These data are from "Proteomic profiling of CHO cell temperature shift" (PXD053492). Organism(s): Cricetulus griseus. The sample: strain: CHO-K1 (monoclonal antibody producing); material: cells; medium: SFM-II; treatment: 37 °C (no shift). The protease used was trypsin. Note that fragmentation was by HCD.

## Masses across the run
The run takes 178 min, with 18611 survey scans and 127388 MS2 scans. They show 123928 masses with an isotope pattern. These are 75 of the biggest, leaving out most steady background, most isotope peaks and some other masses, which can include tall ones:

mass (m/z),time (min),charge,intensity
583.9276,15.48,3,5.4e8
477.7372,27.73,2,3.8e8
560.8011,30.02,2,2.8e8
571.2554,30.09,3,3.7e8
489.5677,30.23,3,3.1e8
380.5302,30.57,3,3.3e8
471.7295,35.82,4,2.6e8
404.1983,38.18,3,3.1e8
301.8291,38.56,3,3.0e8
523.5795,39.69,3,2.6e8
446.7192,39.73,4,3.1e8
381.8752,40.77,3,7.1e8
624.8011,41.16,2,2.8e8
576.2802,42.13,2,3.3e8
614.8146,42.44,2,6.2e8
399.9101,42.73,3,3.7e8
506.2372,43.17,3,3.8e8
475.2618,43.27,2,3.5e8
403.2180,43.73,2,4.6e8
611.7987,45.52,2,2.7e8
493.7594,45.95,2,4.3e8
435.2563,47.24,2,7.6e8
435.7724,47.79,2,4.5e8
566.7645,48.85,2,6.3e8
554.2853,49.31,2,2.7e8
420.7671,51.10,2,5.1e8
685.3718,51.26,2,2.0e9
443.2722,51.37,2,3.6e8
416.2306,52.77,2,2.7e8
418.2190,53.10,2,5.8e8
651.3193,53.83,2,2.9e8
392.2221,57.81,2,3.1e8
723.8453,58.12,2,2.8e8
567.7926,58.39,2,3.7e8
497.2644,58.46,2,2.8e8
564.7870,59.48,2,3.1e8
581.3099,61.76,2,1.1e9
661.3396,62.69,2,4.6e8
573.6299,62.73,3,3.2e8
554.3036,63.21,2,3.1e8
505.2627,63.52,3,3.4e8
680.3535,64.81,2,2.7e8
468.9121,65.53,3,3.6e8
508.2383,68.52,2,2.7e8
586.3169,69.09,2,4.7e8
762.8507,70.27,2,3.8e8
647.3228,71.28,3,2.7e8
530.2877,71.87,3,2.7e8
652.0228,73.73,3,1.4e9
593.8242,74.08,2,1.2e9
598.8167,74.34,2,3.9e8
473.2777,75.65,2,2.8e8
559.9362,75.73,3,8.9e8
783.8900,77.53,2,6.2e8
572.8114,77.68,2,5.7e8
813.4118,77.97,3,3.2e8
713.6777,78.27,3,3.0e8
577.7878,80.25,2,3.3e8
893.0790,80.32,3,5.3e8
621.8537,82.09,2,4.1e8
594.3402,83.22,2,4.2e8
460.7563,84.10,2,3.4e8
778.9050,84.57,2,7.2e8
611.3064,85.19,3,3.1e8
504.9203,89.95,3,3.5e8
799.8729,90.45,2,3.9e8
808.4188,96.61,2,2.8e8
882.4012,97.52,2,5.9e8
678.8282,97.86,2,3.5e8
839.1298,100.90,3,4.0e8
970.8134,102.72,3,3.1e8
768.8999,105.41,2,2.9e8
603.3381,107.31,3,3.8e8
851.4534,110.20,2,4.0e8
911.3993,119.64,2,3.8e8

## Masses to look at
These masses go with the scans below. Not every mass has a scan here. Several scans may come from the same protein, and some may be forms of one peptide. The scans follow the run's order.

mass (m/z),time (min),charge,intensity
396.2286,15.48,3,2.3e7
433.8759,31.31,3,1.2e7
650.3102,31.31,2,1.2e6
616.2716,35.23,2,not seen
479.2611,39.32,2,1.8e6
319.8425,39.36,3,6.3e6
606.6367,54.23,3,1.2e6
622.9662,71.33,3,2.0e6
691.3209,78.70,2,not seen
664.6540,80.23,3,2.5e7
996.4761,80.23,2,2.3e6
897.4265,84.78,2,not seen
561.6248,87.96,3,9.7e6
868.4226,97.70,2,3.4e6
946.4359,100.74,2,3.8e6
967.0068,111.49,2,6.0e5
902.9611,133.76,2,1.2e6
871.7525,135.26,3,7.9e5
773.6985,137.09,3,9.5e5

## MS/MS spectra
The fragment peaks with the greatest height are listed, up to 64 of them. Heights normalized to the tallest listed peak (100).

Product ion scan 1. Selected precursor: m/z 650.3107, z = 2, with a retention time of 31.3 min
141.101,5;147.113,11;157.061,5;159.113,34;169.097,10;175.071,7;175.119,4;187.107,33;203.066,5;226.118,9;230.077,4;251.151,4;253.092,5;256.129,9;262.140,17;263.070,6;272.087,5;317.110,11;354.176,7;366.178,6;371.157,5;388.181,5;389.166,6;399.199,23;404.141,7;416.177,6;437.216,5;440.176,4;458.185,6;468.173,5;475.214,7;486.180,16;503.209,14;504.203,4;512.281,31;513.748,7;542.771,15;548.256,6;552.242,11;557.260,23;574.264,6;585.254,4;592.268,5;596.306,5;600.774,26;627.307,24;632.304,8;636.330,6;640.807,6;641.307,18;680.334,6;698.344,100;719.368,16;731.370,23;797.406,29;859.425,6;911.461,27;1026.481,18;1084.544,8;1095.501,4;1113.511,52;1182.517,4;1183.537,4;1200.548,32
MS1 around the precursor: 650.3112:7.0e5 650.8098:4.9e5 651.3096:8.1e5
Matches:
* VSSDNVADLHDK: 0.99
Ion assignments:
147.113,y1
262.140,y2
399.199,y3
512.281,y4
627.307,y5
698.344,y6
797.406,y7
911.461,y8
1026.481,y9
513.748,y9(2+)
1113.511,y10
557.260,y10(2+)
1200.548,y11
600.774,y11(2+)
187.107,b2
389.166,b4
503.209,b5
680.334,y6-18
1095.501,y10-18
548.256,y10-18(2+)
592.268,y11-17(2+)
169.097,b2-18
256.129,b3-18
371.157,b4-18
486.180,b5-17
585.254,b6-17
159.113,a2
475.214,a5
641.307,parent-18(2+)
157.061,internal SS-18
175.071,internal SS
203.066,internal SD
230.077,internal DN
251.151,internal LH
253.092,internal HD
317.110,internal SDN
366.178,internal DLH
404.141,internal SSDN
416.177,internal SDNV
437.216,internal ADLH

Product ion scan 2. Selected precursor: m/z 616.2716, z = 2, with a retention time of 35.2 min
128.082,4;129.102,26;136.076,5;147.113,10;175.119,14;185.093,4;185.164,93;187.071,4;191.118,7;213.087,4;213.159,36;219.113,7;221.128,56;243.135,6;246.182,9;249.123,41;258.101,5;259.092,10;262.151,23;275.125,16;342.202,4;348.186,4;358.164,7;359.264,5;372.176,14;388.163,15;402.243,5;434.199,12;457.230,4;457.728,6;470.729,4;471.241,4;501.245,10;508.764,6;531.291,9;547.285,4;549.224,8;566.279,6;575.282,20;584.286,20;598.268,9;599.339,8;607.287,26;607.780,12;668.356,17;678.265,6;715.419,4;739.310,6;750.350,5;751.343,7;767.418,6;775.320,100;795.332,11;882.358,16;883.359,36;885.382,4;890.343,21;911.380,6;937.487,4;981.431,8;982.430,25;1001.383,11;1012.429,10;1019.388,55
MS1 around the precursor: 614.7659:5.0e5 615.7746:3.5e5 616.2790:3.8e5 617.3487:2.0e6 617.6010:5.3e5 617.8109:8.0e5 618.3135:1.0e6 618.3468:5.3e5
Matches:
* VIEDPEDGDSR: 0.99
Ion assignments:
175.119,y1
262.151,y2
434.199,y4
549.224,y5
678.265,y6
775.320,y7
388.163,y7(2+)
890.343,y8
1019.388,y9
213.159,b2
342.202,b3
457.230,b4
1001.383,y9-18
185.164,a2
185.093,internal DP-28
213.087,internal DP
243.135,internal IE

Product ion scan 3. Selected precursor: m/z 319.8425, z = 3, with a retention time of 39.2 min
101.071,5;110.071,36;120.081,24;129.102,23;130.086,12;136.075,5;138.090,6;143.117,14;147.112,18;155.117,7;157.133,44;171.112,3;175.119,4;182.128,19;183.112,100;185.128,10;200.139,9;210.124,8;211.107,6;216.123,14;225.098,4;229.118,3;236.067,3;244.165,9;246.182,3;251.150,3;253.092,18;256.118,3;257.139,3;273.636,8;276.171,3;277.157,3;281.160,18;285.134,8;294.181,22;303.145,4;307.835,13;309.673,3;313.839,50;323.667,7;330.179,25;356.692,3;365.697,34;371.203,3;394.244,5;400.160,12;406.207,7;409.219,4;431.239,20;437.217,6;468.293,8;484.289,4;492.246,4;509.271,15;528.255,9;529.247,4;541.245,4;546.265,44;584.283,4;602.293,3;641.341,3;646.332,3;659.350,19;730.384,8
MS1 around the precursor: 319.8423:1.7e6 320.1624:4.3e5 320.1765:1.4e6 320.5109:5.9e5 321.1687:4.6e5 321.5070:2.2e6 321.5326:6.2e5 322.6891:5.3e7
Matches:
* QVALDHFK: 0.99
Ion assignments:
147.112,y1
294.181,y2
431.239,y3
216.123,y3(2+)
546.265,y4
273.636,y4(2+)
659.350,y5
330.179,y5(2+)
730.384,y6
365.697,y6(2+)
406.207,b7(2+)
129.102,y1-18
130.086,y1-17
276.171,y2-18
277.157,y2-17
528.255,y4-18
641.341,y5-18
356.692,y6-18(2+)
210.124,b2-18
211.107,b2-17
281.160,b3-18
394.244,b4-18
509.271,b5-18
646.332,b6-18
323.667,b6-18(2+)
101.071,a1
200.139,a2
313.839,parent-18(3+)
143.117,internal VA-28
157.133,internal AL-28
171.112,internal VA
185.128,internal AL
225.098,internal DH-28
229.118,internal LD
253.092,internal DH
257.139,internal HF-28
285.134,internal HF
400.160,internal DHF
437.217,internal ALDH
110.071,Imm-H
120.081,Imm-F

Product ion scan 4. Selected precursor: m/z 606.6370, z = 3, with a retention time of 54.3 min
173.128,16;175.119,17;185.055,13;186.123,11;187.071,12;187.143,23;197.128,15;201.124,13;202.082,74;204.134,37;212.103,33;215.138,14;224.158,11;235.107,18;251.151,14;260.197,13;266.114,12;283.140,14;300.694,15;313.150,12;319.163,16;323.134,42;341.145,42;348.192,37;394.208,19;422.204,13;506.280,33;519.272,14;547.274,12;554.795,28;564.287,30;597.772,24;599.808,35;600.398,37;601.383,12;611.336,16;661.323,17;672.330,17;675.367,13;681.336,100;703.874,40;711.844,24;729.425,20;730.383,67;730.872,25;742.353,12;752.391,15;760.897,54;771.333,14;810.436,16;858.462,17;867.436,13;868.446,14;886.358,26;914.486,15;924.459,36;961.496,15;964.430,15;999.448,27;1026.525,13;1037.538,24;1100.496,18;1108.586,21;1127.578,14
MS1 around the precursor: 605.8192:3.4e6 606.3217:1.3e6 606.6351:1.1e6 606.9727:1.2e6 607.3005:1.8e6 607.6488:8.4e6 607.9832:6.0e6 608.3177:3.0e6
Matches:
* NPALTGENYEEPSLKR: 0.90
Ion assignments:
175.119,y1
300.694,y5(2+)
729.425,y6
858.462,y7
661.323,y11(2+)
711.844,y12(2+)
212.103,b2
283.140,b3
266.114,b3-17
Further peaks fit a co-eluting peptide: EGATVYATGTHALVEDGK [z=3] - b2 187.071, y2 204.134, y3 319.163, y5 547.274, y8 868.446, y10 1026.525

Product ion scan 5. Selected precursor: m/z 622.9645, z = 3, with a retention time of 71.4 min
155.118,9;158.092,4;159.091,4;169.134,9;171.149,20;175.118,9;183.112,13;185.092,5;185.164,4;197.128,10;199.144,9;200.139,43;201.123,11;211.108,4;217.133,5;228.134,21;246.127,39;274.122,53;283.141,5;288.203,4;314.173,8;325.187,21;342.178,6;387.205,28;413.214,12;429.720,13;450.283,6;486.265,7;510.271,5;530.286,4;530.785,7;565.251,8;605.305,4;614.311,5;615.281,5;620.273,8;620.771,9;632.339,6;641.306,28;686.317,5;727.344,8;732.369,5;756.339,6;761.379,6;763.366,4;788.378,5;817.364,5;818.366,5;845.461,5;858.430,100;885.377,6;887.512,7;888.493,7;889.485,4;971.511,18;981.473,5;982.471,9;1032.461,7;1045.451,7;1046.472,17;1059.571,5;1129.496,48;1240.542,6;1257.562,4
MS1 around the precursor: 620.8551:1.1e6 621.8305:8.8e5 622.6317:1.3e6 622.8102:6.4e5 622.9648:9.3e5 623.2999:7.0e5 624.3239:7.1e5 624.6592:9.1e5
Matches: no confident match

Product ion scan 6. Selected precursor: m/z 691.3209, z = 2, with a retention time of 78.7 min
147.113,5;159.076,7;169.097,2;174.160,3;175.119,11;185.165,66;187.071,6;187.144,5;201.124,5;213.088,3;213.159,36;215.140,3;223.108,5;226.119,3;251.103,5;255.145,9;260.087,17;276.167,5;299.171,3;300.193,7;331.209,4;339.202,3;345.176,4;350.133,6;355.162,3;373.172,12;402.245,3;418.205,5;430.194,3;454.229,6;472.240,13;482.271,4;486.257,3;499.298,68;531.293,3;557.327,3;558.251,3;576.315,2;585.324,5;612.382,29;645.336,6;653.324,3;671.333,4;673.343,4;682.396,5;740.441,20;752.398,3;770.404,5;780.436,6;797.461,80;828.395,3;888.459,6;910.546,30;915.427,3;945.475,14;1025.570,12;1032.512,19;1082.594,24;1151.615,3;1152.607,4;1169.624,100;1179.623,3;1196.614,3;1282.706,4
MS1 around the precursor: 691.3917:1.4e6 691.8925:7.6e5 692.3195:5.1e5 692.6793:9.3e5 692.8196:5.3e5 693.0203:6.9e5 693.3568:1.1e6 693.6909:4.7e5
Matches:
* DAYSGGSVNLYHV: 0.90
Ion assignments:
255.145,y2
418.205,y3
531.293,y4
645.336,y5
888.459,y8
945.475,y9
1032.512,y10
187.071,b2
350.133,b3
159.076,a2

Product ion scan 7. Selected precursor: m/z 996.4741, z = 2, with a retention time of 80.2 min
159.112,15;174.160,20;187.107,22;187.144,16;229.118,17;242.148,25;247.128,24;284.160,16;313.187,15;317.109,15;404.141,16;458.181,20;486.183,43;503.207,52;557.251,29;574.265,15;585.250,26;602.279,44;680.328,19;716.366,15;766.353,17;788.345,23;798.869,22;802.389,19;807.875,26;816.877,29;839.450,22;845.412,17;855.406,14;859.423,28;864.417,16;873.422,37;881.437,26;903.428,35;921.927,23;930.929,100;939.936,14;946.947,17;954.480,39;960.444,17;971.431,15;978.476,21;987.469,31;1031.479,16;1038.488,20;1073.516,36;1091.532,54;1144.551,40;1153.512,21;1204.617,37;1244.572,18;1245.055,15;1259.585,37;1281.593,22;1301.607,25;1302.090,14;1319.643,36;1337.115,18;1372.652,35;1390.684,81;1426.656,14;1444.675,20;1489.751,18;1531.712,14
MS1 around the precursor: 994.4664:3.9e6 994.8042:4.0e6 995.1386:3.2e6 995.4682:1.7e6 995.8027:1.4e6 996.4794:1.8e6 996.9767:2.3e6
Against scan 1, the neutral mass is about 692.33 Da heavier. The peaks in common include that scan's b2 and b5. Moved by the same mass: that scan's y1 to 839.450 (y7 here), y2 to 954.480 (y8 here), y3 to 1091.532 (y9 here), y4 to 1204.617 (y10 here), y5 to 1319.643 (y11 here).
Matches:
* VSSDNVADLHDKYSTLDL: 0.99
Ion assignments:
247.128,y2
839.450,y7
954.480,y8
1091.532,y9
1204.617,y10
1319.643,y11
1390.684,y12
1489.751,y13
802.389,y14(2+)
903.428,y16(2+)
946.947,y17(2+)
187.107,b2
503.207,b5
602.279,b6
788.345,b8
1038.488,b10
1153.512,b11
1281.593,b12
1444.675,b13
1531.712,b14
766.353,b14(2+)
816.877,b15(2+)
873.422,b16(2+)
930.929,b17(2+)
229.118,y2-18
1073.516,y9-18
1372.652,y12-18
486.183,b5-17
585.250,b6-17
1426.656,b13-18
807.875,b15-18(2+)
864.417,b16-18(2+)
921.927,b17-18(2+)
159.112,a2
987.469,parent-18(2+)
317.109,internal SDN
404.141,internal SSDN

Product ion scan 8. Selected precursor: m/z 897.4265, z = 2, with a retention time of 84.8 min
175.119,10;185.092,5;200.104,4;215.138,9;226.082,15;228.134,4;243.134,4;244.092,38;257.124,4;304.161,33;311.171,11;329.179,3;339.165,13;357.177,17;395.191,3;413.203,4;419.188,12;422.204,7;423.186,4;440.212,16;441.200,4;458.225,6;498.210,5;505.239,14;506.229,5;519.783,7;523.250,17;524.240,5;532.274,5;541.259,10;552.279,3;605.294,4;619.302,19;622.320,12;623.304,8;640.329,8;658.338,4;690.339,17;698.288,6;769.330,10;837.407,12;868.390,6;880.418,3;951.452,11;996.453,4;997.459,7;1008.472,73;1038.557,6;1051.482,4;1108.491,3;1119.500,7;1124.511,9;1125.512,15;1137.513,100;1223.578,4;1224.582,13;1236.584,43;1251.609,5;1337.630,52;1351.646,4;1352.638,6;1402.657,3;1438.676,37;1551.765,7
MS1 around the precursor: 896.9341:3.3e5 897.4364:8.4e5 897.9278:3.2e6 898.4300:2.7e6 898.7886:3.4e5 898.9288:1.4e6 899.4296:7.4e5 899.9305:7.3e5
Matches:
* ELAQQVQ(deam)QVAAEYC(cam)R: 0.70
* ELAQQVQQ(deam)VAAEYC(cam)R: 0.15
The fragments leave the site open.
Ion assignments, assuming the first:
175.119,y1
498.210,y3
698.288,y5
769.330,y6
868.390,y7
996.453,y8
1125.512,y9
1224.582,y10
1352.638,y11
243.134,b2
1108.491,y9-17
552.279,b5-18
215.138,a2

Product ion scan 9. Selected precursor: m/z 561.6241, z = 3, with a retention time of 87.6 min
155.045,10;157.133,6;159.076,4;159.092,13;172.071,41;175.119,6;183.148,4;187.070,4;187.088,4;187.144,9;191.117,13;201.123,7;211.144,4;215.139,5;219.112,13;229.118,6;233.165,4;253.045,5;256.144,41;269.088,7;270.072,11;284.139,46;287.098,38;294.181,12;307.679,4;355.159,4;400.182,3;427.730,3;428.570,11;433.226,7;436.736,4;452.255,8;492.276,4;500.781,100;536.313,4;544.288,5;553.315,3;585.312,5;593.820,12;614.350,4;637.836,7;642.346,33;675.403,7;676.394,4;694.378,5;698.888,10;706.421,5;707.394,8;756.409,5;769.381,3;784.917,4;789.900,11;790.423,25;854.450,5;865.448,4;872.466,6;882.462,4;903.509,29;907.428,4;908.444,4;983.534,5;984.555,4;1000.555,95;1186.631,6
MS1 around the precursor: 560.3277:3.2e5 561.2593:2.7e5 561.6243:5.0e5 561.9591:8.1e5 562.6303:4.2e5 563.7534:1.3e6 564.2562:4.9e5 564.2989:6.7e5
Matches: unassigned

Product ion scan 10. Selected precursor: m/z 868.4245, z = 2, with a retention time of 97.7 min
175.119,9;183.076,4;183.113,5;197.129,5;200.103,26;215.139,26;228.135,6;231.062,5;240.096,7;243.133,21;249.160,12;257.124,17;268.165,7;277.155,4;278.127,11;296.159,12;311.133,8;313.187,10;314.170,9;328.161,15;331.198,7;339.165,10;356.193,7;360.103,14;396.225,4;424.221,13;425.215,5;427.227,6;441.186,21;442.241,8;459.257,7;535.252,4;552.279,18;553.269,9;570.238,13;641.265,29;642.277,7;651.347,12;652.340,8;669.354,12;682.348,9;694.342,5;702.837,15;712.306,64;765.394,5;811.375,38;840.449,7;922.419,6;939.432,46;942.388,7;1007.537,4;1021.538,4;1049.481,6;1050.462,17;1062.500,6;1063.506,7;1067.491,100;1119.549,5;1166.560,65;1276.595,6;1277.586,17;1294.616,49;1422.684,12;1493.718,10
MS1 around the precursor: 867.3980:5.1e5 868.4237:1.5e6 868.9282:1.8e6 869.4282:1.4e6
Matches:
* ELAQQVQQVAAEYCR: 0.99
Ion assignments:
175.119,y1
278.127,y2
441.186,y3
570.238,y4
641.265,y5
712.306,y6
811.375,y7
939.432,y8
1067.491,y9
1166.560,y10
1294.616,y11
1422.684,y12
1493.718,y13
243.133,b2
314.170,b3
669.354,b6
1049.481,y9-18
1050.462,y9-17
1276.595,y11-18
1277.586,y11-17
702.837,y12-18(2+)
296.159,b3-18
424.221,b4-18
552.279,b5-18
651.347,b6-18
215.139,a2
200.103,internal AQ
228.135,internal QV
257.124,internal QQ
313.187,internal LAQ
328.161,internal AQQ
356.193,internal QQV
427.227,internal AQQV

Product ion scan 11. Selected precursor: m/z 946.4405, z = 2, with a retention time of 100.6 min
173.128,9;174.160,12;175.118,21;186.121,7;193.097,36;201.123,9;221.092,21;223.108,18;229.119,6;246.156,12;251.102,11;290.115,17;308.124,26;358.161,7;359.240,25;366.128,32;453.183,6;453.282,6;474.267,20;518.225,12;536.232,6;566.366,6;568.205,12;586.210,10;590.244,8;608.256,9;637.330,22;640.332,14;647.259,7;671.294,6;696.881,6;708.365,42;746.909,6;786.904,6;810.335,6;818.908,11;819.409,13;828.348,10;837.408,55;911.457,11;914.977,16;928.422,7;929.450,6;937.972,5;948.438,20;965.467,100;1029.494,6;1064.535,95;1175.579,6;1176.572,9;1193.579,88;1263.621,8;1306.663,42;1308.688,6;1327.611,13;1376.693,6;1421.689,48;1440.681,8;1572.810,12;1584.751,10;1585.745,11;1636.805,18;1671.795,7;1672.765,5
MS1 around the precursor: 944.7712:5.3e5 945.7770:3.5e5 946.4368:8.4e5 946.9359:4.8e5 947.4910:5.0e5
Matches:
* GYSYDLEVQEAYDLAR: 0.99
Ion assignments:
175.118,y1
246.156,y2
359.240,y3
474.267,y4
637.330,y5
708.365,y6
837.408,y7
965.467,y8
1064.535,y9
1193.579,y10
1306.663,y11
1421.689,y12
1584.751,y13
1671.795,y14
221.092,b2
308.124,b3
586.210,b5
828.348,b7
948.438,y8-17
290.115,b3-18
568.205,b5-18
810.335,b7-18
193.097,a2
201.123,internal DL-28
223.108,internal YS-28
229.119,internal DL
251.102,internal YS
358.161,internal DLE
366.128,internal SYD
1585.745,y13 iso1

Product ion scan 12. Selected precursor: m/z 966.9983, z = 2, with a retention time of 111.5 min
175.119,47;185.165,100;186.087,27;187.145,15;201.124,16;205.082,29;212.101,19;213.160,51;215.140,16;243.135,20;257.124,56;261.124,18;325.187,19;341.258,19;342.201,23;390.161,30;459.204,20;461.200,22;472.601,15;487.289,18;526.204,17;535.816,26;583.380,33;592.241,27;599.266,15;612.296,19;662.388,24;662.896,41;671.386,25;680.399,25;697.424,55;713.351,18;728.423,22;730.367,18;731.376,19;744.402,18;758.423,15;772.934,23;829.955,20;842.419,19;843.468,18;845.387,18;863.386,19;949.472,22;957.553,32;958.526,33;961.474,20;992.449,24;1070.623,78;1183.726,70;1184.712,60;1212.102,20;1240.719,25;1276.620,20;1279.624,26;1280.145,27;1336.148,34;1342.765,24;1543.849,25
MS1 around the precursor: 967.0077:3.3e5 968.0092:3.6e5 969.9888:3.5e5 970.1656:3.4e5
Matches:
* KVIEINPYLLGTMAGGAAD: 0.90
Ion assignments:
205.082,y2
390.161,y5
461.200,y6
592.241,y7
863.386,y10
341.258,b3
583.380,b5
697.424,b6
957.553,b8
1070.623,b9
535.816,b9(2+)
1183.726,b10
1240.719,b11
671.386,b12(2+)
1543.849,b14
845.387,y10-18
680.399,b6-17
662.388,b12-18(2+)
186.087,internal AGG
257.124,internal AGGA
325.187,internal INP
342.201,internal VIE
487.289,internal PYLL

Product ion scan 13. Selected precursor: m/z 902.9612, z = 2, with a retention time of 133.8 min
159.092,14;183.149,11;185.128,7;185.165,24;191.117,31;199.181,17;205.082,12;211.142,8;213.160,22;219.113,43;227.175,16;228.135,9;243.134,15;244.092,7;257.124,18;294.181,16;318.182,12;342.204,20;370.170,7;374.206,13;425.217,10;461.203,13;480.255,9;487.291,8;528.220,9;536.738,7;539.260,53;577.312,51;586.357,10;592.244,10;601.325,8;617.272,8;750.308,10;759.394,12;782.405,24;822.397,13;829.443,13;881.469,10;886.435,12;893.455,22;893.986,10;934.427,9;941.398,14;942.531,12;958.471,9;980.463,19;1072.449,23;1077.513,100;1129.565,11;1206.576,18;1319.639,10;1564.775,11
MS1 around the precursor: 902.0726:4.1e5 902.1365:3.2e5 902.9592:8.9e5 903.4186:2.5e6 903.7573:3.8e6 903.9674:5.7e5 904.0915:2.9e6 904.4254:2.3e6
Relative to scan 12, the neutral mass is about 128.07 Da lighter. Shared peaks include that scan's y2, y6 and y7. Shifted by that mass: scan 12's b9 to 942.531 (b8 here).
Matches:
* VIEINPYLLGTMAGGAAD: 0.90
Ion assignments:
205.082,y2
461.203,y6
592.244,y7
750.308,y9
213.160,b2
342.204,b3
829.443,b7
942.531,b8
958.471,y11-18
185.165,a2

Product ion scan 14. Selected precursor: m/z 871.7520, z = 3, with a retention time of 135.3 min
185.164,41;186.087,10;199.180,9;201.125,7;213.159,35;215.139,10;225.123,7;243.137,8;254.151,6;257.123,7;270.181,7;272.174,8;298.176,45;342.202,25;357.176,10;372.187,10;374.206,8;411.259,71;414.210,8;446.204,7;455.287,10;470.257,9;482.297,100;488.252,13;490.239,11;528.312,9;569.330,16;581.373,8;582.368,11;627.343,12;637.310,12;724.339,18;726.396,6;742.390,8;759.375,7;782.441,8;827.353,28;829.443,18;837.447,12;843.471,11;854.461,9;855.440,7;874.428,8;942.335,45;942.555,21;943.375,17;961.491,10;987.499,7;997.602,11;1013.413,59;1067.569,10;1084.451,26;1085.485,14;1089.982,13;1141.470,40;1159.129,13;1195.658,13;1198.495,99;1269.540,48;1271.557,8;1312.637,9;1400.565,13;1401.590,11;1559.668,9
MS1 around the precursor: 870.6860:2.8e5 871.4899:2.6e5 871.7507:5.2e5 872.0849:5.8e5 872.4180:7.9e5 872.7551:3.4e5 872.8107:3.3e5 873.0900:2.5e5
Compared with scan 13, the neutral mass is about 808.33 Da heavier. The peaks in common include scan 13's b2, b3 and b7. Shifted by that mass: scan 13's y2 to 1013.413 (y8 here), y6 to 1269.540 (y12 here), y7 to 1400.565 (y13 here).
Matches:
* VIEINPYLLGTMAGGAADCSFWER: 0.99
Ion assignments:
490.239,y3
637.310,y4
724.339,y5
827.353,y6
1013.413,y8
1084.451,y9
1141.470,y10
1198.495,y11
1269.540,y12
1400.565,y13
213.159,b2
342.202,b3
455.287,b4
569.330,b5
829.443,b7
1195.658,b11-18
185.164,a2
186.087,internal AGG
257.123,internal AGGA
357.176,internal EIN
374.206,internal PYL
470.257,internal IEIN
488.252,internal INPY

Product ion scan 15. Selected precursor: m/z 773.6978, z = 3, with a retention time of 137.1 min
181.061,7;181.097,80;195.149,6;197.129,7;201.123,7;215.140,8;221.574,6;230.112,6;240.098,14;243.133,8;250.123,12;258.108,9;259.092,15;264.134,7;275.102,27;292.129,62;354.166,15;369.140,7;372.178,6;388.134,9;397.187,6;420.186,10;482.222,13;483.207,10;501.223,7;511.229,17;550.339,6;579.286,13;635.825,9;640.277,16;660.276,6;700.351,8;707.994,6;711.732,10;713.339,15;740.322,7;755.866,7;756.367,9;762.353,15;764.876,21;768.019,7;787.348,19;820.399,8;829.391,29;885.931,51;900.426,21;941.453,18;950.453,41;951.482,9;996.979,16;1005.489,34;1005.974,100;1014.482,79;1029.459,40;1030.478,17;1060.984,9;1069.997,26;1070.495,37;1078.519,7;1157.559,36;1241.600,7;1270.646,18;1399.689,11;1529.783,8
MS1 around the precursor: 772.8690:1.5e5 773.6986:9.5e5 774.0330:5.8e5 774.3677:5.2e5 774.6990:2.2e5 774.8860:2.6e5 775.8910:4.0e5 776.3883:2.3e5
Matches:
* YQQELEEEIKELFENFCK: 0.99
Ion assignments:
250.123,y2
397.187,y3
511.229,y4
640.277,y5
787.348,y6
900.426,y7
1029.459,y8
1157.559,y9
579.286,y9(2+)
1270.646,y10
635.825,y10(2+)
1399.689,y11
700.351,y11(2+)
764.876,y12(2+)
829.391,y13(2+)
885.931,y14(2+)
950.453,y15(2+)
1014.482,y16(2+)
1078.519,y17(2+)
292.129,b2
420.186,b3
755.866,y12-18(2+)
756.367,y12-17(2+)
820.399,y13-18(2+)
941.453,y15-18(2+)
1005.489,y16-18(2+)
1005.974,y16-17(2+)
1069.997,y17-17(2+)
275.102,b2-17
264.134,a2
768.019,parent-17(3+)
215.140,internal EL-28
230.112,internal QE-28
240.098,internal QE-18
243.133,internal EL
258.108,internal QE
259.092,internal EE
354.166,internal ELE-18
372.178,internal ELE
388.134,internal EEE
1070.495,y17-17(2+) iso1

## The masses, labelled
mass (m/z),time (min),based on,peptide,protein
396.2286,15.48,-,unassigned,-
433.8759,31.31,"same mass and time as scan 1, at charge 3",VSSDNVADLHDK,Psmb5
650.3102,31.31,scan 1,VSSDNVADLHDK,Psmb5
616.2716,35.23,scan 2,VIEDPEDGDSR,Trmt5
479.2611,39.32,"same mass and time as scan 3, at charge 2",QVALDHFK,Atl3
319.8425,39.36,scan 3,QVALDHFK,Atl3
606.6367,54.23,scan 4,NPALTGENYEEPSLKR,Trmt5
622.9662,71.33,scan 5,unassigned,-
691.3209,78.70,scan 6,DAYSGGSVNLYHV,Psmb5
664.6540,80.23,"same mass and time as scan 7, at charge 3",VSSDNVADLHDKYSTLDL,Psmb5
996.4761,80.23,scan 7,VSSDNVADLHDKYSTLDL,Psmb5
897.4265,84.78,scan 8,ELAQQVQ(deam)QVAAEYC(cam)R (site uncertain),Ddx5
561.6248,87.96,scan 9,unassigned,-
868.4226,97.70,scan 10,ELAQQVQQVAAEYCR,Ddx5
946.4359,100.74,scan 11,GYSYDLEVQEAYDLAR,Psmb5
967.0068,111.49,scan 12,KVIEINPYLLGTMAGGAAD,Psmb5
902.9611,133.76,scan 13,VIEINPYLLGTMAGGAAD,Psmb5
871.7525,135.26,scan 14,VIEINPYLLGTMAGGAADCSFWER,Psmb5
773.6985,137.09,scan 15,YQQELEEEIKELFENFCK,Atl3

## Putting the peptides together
- Scans 1, 6, 7, 11, 12, 13 and 14: 7 peptides of Proteasome subunit beta (Psmb5, G3HRD9). These scans cover residues 92-116, 201-216, 226-238 and 246-263 of its 263 residues.
- Scans 2 and 4: 2 peptides of tRNA (guanine(37)-N1)-methyltransferase (Trmt5, A0A8C2QKM2). These scans cover residues 124-134 and 474-489 of its 505 residues.
- Scans 3 and 15: 2 peptides of Atlastin GTPase 3 (Atl3, A0A8C2QK54). These scans cover residues 391-398 and 412-429 of its 540 residues.